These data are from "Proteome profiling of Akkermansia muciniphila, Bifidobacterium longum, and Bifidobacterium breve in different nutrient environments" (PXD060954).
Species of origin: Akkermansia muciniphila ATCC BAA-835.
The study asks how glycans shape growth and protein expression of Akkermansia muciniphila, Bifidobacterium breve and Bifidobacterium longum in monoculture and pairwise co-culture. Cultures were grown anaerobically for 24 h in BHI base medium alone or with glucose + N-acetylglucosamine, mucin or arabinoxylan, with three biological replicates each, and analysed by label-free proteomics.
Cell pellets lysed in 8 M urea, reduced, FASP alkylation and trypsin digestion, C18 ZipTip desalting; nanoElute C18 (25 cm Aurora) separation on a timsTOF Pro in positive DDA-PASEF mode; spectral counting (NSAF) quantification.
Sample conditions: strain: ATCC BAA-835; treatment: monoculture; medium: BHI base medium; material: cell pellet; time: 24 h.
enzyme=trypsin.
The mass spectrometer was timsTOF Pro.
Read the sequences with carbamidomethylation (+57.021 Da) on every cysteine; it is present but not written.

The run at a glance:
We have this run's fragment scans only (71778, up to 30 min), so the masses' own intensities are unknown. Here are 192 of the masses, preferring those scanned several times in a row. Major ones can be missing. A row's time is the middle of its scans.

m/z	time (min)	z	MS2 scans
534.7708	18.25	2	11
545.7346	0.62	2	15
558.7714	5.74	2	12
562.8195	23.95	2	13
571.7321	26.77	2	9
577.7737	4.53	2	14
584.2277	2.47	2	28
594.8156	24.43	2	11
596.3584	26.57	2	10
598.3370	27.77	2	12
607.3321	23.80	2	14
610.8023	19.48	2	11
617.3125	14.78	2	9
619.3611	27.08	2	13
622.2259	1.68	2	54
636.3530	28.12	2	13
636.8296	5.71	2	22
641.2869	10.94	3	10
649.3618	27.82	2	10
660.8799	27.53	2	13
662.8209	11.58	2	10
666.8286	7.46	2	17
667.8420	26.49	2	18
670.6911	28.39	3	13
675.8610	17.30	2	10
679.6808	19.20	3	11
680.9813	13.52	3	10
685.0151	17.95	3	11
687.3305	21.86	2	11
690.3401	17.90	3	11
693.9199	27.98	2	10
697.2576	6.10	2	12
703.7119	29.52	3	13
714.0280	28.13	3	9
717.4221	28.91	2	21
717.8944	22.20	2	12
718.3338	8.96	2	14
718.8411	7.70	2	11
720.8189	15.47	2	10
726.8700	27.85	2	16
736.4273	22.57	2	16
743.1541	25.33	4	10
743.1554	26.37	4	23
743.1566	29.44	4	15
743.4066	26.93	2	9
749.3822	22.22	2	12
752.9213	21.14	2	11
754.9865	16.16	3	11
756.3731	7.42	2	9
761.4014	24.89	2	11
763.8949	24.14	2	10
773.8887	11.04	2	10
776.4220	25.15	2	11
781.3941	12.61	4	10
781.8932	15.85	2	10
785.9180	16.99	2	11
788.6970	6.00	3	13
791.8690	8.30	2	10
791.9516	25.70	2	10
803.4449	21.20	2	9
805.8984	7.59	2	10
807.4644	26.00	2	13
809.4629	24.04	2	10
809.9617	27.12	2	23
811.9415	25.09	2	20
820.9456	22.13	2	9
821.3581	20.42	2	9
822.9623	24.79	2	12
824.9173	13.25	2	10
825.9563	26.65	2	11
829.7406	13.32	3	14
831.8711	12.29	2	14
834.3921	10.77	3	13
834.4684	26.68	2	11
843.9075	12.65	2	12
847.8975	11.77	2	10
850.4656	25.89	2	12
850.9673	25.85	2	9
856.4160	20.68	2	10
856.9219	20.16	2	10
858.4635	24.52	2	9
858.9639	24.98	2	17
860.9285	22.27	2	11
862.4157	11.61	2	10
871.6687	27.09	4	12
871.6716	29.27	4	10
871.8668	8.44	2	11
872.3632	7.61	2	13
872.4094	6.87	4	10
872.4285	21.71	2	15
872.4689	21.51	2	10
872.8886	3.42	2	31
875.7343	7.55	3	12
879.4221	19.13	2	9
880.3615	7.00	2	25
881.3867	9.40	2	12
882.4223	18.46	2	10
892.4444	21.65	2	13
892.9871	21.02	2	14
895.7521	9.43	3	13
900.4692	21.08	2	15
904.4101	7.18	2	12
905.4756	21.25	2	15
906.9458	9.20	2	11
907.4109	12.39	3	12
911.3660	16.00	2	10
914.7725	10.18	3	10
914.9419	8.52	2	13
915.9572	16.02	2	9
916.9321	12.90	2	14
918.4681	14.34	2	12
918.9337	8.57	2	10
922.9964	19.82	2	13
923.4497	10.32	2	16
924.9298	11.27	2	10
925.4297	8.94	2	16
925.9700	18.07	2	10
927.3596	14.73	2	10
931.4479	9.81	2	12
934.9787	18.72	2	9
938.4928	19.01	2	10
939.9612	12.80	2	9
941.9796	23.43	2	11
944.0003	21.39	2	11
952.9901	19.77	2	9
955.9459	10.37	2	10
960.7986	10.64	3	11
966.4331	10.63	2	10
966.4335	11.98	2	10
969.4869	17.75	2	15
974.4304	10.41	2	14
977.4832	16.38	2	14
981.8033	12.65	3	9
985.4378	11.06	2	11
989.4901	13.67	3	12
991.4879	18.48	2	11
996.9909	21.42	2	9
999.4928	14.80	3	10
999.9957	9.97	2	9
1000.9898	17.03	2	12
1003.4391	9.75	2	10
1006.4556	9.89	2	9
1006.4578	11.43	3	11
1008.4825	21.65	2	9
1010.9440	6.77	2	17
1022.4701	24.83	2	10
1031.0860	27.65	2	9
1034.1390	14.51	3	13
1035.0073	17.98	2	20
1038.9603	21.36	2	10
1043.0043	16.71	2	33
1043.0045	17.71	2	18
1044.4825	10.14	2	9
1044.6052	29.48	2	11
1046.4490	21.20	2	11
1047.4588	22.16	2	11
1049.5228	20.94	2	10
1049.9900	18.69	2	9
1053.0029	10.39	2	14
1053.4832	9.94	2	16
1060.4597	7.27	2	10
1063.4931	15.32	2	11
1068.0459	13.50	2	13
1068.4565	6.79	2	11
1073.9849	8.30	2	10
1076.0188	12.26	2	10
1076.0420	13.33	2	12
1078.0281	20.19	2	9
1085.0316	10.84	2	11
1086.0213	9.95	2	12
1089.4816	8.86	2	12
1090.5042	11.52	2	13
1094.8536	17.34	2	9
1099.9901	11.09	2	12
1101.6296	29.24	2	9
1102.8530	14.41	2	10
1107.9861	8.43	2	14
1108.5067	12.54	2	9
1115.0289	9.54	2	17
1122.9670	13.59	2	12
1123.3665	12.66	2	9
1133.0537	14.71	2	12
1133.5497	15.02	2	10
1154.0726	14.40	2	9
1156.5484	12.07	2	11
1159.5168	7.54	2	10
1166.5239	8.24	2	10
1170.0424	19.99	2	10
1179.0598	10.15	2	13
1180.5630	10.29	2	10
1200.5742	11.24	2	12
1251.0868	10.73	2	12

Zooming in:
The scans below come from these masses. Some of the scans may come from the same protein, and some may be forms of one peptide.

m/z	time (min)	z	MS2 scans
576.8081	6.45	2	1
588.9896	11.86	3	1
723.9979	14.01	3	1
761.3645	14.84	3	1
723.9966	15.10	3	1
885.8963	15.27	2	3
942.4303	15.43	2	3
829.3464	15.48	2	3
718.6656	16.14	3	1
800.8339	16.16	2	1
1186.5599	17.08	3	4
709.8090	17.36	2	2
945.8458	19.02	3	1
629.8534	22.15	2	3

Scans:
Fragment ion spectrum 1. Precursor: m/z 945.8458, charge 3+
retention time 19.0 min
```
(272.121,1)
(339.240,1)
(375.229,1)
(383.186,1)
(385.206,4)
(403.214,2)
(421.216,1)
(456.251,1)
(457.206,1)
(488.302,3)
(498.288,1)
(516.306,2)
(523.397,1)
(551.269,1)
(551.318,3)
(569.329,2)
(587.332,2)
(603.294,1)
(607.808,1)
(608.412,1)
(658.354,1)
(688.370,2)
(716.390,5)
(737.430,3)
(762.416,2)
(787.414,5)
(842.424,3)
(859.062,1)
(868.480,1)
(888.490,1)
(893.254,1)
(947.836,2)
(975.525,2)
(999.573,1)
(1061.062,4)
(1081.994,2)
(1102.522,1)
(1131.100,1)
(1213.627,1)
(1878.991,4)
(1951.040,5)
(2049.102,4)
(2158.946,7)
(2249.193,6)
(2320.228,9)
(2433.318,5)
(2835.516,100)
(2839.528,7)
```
Candidate: TSTLLAEAVANNKPLVIGTTGHTELER
Confidence: fairly high
Assigned peaks: 2835.516 (parent) | 2320.228 (y22) | 2249.193 (y21) | 2433.318 (y23) | 787.414 (b8) | 716.390 (b7) | 1878.991 (y17) | 385.206 (b4-H2O) | 2049.102 (y19) | 762.416 (b15++) | 569.329 (b6-H2O) | 587.332 (b6) | 403.214 (b4) | 516.306 (b5) | 975.525 (y18++) | 498.288 (b5-H2O) | 272.121 (b3-H2O) | 1213.627 (y11) | 888.490 (b18-NH3++) | 868.480 (b9-H2O) | 421.216 (y7++) | 339.240 (int(KPL))

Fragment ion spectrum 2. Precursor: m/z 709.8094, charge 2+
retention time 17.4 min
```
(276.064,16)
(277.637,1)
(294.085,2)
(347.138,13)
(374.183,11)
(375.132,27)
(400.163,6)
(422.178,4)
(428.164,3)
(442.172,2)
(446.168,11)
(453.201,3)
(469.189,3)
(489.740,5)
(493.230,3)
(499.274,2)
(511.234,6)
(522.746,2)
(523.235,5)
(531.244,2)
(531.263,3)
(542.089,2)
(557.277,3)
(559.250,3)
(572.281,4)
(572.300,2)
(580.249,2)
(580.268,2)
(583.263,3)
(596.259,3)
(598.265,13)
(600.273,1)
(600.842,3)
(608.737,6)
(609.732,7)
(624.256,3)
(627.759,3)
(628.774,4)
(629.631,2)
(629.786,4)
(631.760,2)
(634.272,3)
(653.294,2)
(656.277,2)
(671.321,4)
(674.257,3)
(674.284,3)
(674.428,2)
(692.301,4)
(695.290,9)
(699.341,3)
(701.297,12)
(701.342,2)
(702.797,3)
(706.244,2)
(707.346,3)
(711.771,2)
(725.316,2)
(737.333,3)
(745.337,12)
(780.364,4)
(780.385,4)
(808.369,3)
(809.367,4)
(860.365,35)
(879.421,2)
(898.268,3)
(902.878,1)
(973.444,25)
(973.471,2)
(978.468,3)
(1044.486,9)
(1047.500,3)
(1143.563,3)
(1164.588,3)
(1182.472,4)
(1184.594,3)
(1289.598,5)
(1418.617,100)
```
Candidate: CDVAIDFSHHAF
Confidence: high
Assigned peaks: 1418.617 (parent) | 860.365 (y7) | 375.132 (b3) | 973.444 (y8) | 276.064 (b2) | 347.138 (a3) | 598.265 (y5) | 701.297 (parent-NH3++) | 745.337 (y6) | 446.168 (b4) | 374.183 (y3) | 1044.486 (y9) | 511.234 (y4) | 572.281 (y10++) | 629.786 (y11++) | 1143.563 (y10) | 428.164 (b4-H2O) | 674.284 (b6) | 493.230 (y4-H2O) | 559.250 (b5) | 522.746 (y9++) | 656.277 (b6-H2O) | 580.268 (y5-H2O)

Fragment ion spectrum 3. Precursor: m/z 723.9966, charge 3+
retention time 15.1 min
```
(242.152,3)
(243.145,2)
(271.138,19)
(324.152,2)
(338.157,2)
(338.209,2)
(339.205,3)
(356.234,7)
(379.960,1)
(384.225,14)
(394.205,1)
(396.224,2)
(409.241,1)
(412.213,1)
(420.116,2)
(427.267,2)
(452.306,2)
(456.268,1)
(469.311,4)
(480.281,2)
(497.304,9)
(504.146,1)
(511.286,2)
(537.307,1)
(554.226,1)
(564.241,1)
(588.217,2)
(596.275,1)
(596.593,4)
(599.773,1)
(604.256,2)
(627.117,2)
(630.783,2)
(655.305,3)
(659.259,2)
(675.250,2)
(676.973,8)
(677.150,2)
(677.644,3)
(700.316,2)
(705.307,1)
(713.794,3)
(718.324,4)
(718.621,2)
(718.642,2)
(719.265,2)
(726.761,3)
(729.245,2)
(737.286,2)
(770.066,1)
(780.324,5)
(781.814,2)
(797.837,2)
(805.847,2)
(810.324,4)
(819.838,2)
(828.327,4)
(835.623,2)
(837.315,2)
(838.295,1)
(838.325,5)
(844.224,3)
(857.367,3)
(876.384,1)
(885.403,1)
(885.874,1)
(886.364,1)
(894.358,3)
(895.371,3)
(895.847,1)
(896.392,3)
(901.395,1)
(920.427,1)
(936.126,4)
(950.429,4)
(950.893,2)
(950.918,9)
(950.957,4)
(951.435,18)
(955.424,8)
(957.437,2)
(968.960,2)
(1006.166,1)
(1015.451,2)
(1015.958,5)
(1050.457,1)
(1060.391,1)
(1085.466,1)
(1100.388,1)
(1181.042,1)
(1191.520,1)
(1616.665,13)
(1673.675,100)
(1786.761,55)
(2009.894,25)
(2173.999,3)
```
Candidate: AAQILGGSCDIEVMEM(ox)HHR
Confidence: medium
Runners-up: AAQILGGSCDIEVM(ox)EMHHR (very low)
The peaks do not settle the modification site.
Assigned peaks for the first candidate: 1673.675 (y14) | 1786.761 (y15) | 2009.894 (y17-H2O) | 271.138 (b3) | 384.225 (b4) | 1616.665 (y13) | 497.304 (b5) | 955.424 (y7) | 780.324 (y12++) | 469.311 (a5) | 718.324 (parent-NH3+++) | 828.327 (y14-H2O++) | 950.429 (y16++) | 242.152 (int(QI)) | 700.316 (y18+++) | 480.281 (b5-NH3) | 420.116 (int(GSCD)) | 243.145 (a3) | 596.275 (y4) | 537.307 (b6-NH3)

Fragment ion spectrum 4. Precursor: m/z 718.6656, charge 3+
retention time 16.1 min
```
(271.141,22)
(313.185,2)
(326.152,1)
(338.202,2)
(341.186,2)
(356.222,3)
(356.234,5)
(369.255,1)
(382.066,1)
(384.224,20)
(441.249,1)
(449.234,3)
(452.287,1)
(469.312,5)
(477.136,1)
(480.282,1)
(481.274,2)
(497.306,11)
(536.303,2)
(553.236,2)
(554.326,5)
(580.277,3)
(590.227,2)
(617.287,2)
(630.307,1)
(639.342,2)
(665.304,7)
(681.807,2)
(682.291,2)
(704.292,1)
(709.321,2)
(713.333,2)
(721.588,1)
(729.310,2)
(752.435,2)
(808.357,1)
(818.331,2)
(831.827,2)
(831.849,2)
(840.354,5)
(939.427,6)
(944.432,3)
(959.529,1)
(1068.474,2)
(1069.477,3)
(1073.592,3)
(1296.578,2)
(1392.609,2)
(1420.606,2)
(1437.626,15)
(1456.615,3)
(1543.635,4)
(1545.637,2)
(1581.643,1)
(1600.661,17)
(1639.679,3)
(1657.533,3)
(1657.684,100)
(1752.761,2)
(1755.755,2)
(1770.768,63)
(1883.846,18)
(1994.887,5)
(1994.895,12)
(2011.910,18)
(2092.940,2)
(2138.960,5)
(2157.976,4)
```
Candidate: AAQILGGSCDIEVMEMHHR
Confidence: high
Assigned peaks: 1657.684 (y14) | 1770.768 (y15) | 271.141 (b3) | 384.224 (b4) | 1883.846 (y16) | 2011.910 (y17) | 1600.661 (y13) | 497.306 (b5) | 939.427 (y7) | 469.312 (a5) | 840.354 (y6) | 1994.887 (y17-NH3) | 554.326 (b6) | 1543.635 (y12) | 449.234 (y3) | 1639.679 (y14-H2O) | 580.277 (y4) | 1456.615 (y11) | 1069.477 (b11-NH3) | 1296.578 (y10) | 709.321 (y5) | 1068.474 (y8) | 313.185 (int(AQI)) | 1752.761 (y15-H2O) | 480.282 (b5-NH3)

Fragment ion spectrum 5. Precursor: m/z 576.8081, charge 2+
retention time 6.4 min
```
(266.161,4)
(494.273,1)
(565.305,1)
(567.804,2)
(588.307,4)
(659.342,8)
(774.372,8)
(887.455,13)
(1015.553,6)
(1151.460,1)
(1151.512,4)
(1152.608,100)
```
Candidate: HKIDAPSGTAR
Confidence: high
Assigned peaks: 1152.608 (parent) | 887.455 (y9) | 659.342 (y7) | 774.372 (y8) | 1015.553 (y10) | 588.307 (y6) | 266.161 (b2) | 567.804 (parent-H2O++) | 494.273 (b4) | 565.305 (b5)

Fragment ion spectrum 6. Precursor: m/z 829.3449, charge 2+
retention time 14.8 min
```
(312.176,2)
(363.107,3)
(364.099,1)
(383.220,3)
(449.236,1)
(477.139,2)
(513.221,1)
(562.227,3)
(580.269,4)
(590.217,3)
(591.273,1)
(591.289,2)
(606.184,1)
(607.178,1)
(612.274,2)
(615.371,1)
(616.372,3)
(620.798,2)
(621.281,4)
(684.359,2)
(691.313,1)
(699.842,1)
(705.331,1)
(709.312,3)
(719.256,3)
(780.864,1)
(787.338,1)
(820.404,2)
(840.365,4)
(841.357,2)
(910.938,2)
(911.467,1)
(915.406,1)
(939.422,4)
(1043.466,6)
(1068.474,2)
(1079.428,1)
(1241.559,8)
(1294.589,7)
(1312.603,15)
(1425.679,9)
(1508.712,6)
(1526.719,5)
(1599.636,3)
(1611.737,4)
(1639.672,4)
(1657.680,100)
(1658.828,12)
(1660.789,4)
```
Against scan 4, this peptide measures about 496.30 Da lighter. Shared peaks include scan 4's y3, y4, y5, y6, y7 and y8.
Candidate: GGSCDIEVMEMHHR
Confidence: fairly high
Assigned peaks: 1657.680 (parent) | 939.422 (y7) | 840.365 (y6) | 580.269 (y4) | 709.312 (y5) | 719.256 (b7) | 590.217 (b6) | 562.227 (a6) | 477.139 (b5) | 312.176 (y2) | 1068.474 (y8) | 591.289 (y9++) | 449.236 (y3) | 691.313 (y5-H2O)

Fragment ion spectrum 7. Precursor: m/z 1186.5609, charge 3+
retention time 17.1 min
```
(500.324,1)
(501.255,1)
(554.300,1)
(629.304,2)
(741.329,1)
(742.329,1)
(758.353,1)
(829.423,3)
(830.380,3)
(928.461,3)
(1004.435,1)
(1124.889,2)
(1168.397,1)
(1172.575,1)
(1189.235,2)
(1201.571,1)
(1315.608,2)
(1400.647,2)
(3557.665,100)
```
Candidate: MGQAIQEAVTQNPDTCVGSTHDQGQELYPALAK
Confidence: low
Assigned peaks: 3557.665 (parent) | 928.461 (b9) | 829.423 (y15++) | 629.304 (b6) | 1315.608 (y24++) | 1400.647 (y26++) | 758.353 (b7) | 741.329 (b7-NH3) | 501.255 (b5)

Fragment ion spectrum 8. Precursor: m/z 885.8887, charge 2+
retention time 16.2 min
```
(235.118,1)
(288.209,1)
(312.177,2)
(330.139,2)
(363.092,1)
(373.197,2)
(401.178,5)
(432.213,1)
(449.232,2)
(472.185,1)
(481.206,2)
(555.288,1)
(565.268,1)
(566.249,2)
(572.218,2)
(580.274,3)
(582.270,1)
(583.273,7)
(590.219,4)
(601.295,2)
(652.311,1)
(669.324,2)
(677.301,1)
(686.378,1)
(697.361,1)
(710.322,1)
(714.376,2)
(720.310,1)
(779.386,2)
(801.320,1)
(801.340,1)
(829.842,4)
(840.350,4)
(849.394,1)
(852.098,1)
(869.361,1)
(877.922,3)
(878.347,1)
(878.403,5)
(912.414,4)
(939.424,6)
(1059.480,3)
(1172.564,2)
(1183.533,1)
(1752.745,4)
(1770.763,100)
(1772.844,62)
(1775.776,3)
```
Against scan 6, this peptide measures about 113.09 Da heavier. Shared peaks include scan 6's y2, y3, y4, y6 and y7. Moved by the same mass: scan 6's b5 to 590.219 (b6 here).
Candidate: LGGSCDIEVMEMHHR
Confidence: fairly high
Assigned peaks: 1770.763 (parent) | 939.424 (y7) | 840.350 (y6) | 590.219 (b6) | 580.274 (y4) | 449.232 (y3) | 312.177 (y2) | 572.218 (b6-H2O) | 582.270 (y9-H2O++) | 432.213 (y3-NH3)

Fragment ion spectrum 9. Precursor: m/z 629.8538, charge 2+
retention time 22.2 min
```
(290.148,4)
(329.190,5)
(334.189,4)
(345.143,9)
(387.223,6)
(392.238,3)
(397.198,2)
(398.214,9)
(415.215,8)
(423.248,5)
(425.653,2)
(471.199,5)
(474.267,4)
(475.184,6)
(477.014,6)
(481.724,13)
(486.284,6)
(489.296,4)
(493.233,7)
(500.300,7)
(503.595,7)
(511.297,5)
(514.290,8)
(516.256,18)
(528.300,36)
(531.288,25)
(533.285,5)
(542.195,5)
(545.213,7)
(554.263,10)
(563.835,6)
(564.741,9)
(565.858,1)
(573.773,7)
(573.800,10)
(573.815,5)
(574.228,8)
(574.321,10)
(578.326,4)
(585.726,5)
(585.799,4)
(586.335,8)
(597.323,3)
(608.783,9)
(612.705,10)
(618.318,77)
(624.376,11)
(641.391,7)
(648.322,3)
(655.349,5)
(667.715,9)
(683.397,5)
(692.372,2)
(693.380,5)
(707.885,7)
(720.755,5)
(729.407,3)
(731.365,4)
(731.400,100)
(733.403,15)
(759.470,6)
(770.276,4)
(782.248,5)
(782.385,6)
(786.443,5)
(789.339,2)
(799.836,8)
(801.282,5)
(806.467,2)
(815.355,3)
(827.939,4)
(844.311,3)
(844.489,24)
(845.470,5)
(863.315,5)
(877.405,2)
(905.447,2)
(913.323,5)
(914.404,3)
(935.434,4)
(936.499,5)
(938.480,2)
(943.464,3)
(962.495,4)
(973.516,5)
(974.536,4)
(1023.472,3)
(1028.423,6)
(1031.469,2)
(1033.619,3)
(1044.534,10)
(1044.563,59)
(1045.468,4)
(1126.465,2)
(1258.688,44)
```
Candidate: TLAEILSGAIDR
Confidence: high
Assigned peaks: 731.400 (y7) | 618.318 (y6) | 1044.563 (y10) | 1258.688 (parent) | 528.300 (b5) | 531.288 (y5) | 844.489 (y8) | 415.215 (b4) | 641.391 (b6) | 387.223 (a4) | 973.516 (y9) | 290.148 (y2) | 474.267 (y4)

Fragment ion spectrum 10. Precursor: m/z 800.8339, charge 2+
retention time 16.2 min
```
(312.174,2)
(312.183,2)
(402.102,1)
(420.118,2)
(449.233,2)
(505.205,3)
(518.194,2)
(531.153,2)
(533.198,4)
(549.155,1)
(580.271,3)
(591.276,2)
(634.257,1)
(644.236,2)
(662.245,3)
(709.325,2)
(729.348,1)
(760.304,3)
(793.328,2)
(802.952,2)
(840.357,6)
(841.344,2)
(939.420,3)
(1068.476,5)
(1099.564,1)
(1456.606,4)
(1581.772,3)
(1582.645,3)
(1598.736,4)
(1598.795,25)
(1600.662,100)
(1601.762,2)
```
Against scan 6, this peptide measures about 57.02 Da lighter. Shared peaks include scan 6's y2, y3, y4, y5, y6, y7, y8 and y9++. Moved by the same mass: that scan's b5 to 420.118 (b4 here), b6 to 533.198 (b5 here), b7 to 662.245 (b6 here).
Candidate: GSCDIEVMEMHHR
Confidence: high
Assigned peaks: 1600.662 (parent) | 840.357 (y6) | 1068.476 (y8) | 533.198 (b5) | 1456.606 (y11) | 580.271 (y4) | 939.420 (y7) | 505.205 (a5) | 662.245 (b6) | 420.118 (b4) | 449.233 (y3) | 312.174 (y2) | 591.276 (y9++) | 644.236 (b6-H2O) | 709.325 (y5) | 402.102 (b4-H2O)

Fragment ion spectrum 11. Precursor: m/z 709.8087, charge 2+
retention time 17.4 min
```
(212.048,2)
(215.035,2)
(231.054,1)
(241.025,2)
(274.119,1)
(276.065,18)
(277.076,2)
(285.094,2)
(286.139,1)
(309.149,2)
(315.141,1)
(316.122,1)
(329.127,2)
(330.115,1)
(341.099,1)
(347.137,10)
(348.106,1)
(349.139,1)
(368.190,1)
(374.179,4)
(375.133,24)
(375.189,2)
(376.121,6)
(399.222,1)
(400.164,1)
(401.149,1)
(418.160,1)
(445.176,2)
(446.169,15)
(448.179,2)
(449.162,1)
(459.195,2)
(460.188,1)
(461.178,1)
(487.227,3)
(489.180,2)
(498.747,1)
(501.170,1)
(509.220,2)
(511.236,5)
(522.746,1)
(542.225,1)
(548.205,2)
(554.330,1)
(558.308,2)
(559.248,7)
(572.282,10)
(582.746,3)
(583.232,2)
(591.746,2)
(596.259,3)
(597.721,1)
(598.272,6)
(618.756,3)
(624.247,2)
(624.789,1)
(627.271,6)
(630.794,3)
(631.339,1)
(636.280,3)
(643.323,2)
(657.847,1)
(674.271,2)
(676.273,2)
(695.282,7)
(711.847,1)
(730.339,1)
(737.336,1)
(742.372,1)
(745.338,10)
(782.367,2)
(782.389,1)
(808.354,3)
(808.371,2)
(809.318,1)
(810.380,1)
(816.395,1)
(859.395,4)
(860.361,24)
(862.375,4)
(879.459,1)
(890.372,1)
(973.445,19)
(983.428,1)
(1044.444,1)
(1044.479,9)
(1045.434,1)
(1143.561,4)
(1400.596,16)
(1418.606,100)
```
Same precursor as scan 2 and at about the same time. Recurring here: that scan's y5, y6, y7, y8, y9, y9++, y10 and y10++.
Candidate: CDVAIDFSHHAF
Confidence: high
Assigned peaks: 1418.606 (parent) | 375.133 (b3) | 860.361 (y7) | 973.445 (y8) | 276.065 (b2) | 446.169 (b4) | 572.282 (y10++) | 745.338 (y6) | 347.137 (a3) | 1044.479 (y9) | 559.248 (b5) | 598.272 (y5) | 627.271 (b11++) | 511.236 (y4) | 1143.561 (y10) | 374.179 (y3) | 487.227 (y8++) | 582.746 (b10-H2O++) | 591.746 (b10++) | 674.271 (b6) | 509.220 (int(FSHH)) | 286.139 (int(DVA)) | 522.746 (y9++) | 1045.434 (b9) | 890.372 (b8-H2O) | 399.222 (int(DVAI))

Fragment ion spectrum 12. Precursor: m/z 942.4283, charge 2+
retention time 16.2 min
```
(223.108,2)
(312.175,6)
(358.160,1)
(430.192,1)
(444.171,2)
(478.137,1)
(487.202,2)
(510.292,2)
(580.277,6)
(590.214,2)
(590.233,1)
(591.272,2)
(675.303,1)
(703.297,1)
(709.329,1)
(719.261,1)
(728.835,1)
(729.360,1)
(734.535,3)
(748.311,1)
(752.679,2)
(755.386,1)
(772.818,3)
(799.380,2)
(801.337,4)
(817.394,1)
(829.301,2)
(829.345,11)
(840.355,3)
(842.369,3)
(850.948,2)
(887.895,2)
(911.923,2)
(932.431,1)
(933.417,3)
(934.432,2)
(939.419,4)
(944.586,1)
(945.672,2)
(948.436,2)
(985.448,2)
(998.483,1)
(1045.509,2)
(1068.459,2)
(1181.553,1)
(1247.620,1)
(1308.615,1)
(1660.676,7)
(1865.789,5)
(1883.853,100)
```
Compared with scan 8, this peptide measures about 113.08 Da heavier. Recurring here: scan 8's y2, y4, y6 and y7. Shifted by that mass: that scan's b6 to 703.297 (b7 here).
Candidate: ILGGSCDIEVMEMHHR
Confidence: high
Assigned peaks: 829.345 (y14++) | 312.175 (y2) | 580.277 (y4) | 939.419 (y7) | 840.355 (y6) | 933.417 (parent-H2O++) | 591.272 (y9++) | 1068.459 (y8) | 1181.553 (y9) | 703.297 (b7) | 709.329 (y5) | 675.303 (a7)

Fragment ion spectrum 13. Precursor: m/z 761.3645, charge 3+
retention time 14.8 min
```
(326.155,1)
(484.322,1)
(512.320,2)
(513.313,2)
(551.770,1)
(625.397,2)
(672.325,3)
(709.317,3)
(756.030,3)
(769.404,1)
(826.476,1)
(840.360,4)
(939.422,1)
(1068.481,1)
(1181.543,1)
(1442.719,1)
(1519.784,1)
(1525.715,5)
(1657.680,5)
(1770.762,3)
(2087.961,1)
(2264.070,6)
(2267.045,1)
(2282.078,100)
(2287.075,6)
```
Against scan 4, this peptide measures about 128.10 Da heavier. The peaks in common include that scan's y5, y6, y7, y8, y14 and y15. Shifted by that mass: scan 4's b4 to 512.320 (b5 here), b5 to 625.397 (b6 here).
Candidate: KAAQILGGSCDIEVMEMHHR
Confidence: fairly high
Assigned peaks: 2282.078 (parent) | 1657.680 (y14) | 840.360 (y6) | 1770.762 (y15) | 672.325 (b13++) | 709.317 (y5) | 625.397 (b6) | 512.320 (b5) | 1442.719 (b14) | 1068.481 (y8) | 826.476 (b9) | 1181.543 (y9) | 484.322 (a5) | 939.422 (y7)

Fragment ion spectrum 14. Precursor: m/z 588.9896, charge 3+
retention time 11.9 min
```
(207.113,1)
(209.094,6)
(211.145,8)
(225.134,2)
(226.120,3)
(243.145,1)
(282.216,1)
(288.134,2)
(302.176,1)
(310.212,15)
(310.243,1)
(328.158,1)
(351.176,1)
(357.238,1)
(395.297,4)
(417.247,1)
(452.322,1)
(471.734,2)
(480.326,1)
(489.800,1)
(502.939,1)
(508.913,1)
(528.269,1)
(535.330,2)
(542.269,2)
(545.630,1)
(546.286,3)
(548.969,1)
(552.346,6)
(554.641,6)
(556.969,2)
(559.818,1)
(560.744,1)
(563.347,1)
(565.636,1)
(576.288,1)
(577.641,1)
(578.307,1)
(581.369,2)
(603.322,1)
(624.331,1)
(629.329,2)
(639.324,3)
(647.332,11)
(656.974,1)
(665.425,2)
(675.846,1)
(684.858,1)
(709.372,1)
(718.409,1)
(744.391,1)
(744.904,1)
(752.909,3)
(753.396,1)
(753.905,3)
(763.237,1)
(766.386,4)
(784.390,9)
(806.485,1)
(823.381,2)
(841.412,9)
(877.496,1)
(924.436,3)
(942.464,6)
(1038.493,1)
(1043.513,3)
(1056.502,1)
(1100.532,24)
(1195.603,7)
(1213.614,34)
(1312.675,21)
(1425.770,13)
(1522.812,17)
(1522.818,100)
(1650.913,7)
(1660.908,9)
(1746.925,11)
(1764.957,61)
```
Candidate: NKPLVIGTTGHTELER
Confidence: high
Assigned peaks: 1522.818 (y14) | 1764.957 (parent) | 1213.614 (y11) | 1100.532 (y10) | 1312.675 (y12) | 310.212 (int(PLV)) | 1425.770 (y13) | 647.332 (y5) | 841.412 (y7) | 784.390 (y6) | 211.145 (int(PL)) | 1650.913 (y15) | 1195.603 (y11-H2O) | 552.346 (b5) | 942.464 (y8) | 766.386 (y6-H2O) | 226.120 (b2-NH3) | 752.909 (y14-H2O++) | 546.286 (y4) | 1043.513 (y9) | 924.436 (y8-H2O) | 471.734 (y8++) | 629.329 (y5-H2O) | 535.330 (b5-NH3) | 225.134 (b2-H2O) | 665.425 (b6) | 559.818 (b11++) | 243.145 (b2) | 753.396 (y14-NH3++) | 417.247 (y3) | 528.269 (y4-H2O) | 806.485 (b8-NH3)

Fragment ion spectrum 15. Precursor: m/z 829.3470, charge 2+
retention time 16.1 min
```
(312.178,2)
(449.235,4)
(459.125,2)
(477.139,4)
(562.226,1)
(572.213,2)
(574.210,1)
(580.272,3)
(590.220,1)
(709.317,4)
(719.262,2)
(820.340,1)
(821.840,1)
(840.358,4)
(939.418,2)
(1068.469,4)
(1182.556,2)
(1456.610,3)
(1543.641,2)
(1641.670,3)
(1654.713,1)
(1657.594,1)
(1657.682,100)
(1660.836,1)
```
The same precursor as scan 6. Recurring here: scan 6's b7, y2, y3, y4, y5, y6, y7 and y8.
Candidate: GGSCDIEVMEMHHR
Confidence: high
Assigned peaks: 1657.682 (parent) | 840.358 (y6) | 449.235 (y3) | 709.317 (y5) | 477.139 (b5) | 1068.469 (y8) | 580.272 (y4) | 1456.610 (y11) | 939.418 (y7) | 459.125 (b5-H2O) | 719.262 (b7) | 312.178 (y2) | 572.213 (b6-H2O) | 1543.641 (y12) | 562.226 (a6) | 590.220 (b6) | 820.340 (parent-H2O++)

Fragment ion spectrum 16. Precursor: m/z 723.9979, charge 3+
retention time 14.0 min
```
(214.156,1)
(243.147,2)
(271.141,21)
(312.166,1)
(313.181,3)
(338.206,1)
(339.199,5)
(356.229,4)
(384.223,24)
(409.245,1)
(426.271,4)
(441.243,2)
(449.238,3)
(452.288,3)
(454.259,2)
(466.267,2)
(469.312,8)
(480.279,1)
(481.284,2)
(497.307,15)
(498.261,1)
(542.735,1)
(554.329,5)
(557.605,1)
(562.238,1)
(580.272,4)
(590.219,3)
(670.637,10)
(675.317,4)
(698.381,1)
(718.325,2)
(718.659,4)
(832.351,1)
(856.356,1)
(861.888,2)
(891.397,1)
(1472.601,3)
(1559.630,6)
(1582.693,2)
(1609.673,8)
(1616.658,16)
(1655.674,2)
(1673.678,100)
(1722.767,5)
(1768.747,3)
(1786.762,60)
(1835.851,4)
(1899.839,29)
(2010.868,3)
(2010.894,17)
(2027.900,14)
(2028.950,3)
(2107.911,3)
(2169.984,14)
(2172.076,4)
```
Compared with scan 4, this peptide measures about 16.00 Da heavier. Shared peaks include scan 4's b3, b4, b5, b6, y3 and y4. Moved by the same mass: scan 4's y6 to 856.356, y11 to 1472.601, y12 to 1559.630, y13 to 1616.658, y14 to 1673.678.
Candidate: AAQILGGSCDIEVM(ox)EMHHR
Confidence: fairly high
Runners-up: AAQILGGSCDIEVMEM(ox)HHR (very low)
The peaks do not settle the modification site.
Assigned peaks for the first candidate: 1673.678 (y14) | 1786.762 (y15) | 1899.839 (y16) | 384.223 (b4) | 271.141 (b3) | 2010.894 (y17-NH3) | 1616.658 (y13) | 497.307 (b5) | 2027.900 (y17) | 2169.984 (parent) | 469.312 (a5) | 1609.673 (y14-CH4SO) | 1559.630 (y12) | 554.329 (b6) | 1722.767 (y15-CH4SO) | 718.659 (parent-NH3+++ M+1) | 426.271 (int(AQIL)) | 580.272 (y4) | 1835.851 (y16-CH4SO) | 356.229 (a4) | 449.238 (y3) | 1472.601 (y11) | 1768.747 (y15-H2O) | 718.325 (parent-NH3+++) | 1655.674 (y14-H2O) | 243.147 (a3) | 480.279 (b5-NH3) | 856.356 (y6) | 542.735 (y8++) | 698.381 (b8)

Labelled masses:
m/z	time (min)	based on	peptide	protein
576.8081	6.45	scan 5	HKIDAPSGTAR	dapB
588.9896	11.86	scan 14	NKPLVIGTTGHTELER	dapB
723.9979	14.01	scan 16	AAQILGGSCDIEVM(ox)EMHHR (site uncertain)	dapB
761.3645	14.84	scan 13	KAAQILGGSCDIEVMEMHHR	dapB
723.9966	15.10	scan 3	AAQILGGSCDIEVMEM(ox)HHR (site uncertain)	dapB
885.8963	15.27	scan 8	LGGSCDIEVMEMHHR	dapB
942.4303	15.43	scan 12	ILGGSCDIEVMEMHHR	dapB
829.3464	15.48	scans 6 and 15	GGSCDIEVMEMHHR	dapB
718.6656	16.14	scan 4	AAQILGGSCDIEVMEMHHR	dapB
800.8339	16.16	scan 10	GSCDIEVMEMHHR	dapB
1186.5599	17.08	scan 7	MGQAIQEAVTQNPDTCVGSTHDQGQELYPALAK (uncertain)	dapB, if the peptide is right
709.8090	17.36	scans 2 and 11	CDVAIDFSHHAF	dapB
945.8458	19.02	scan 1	TSTLLAEAVANNKPLVIGTTGHTELER	dapB
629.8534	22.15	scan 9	TLAEILSGAIDR	dapB

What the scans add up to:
- Scans 1, 2, 3, 4, 5, 6, 8, 9, 10, 11, 12, 13, 14, 15 and 16: 11 peptides of 4-hydroxy-tetrahydrodipicolinate reductase (dapB, B2UMF1). These scans cover residues 46-84 and 115-157 of its 246 residues. Scan 7 may belong here too.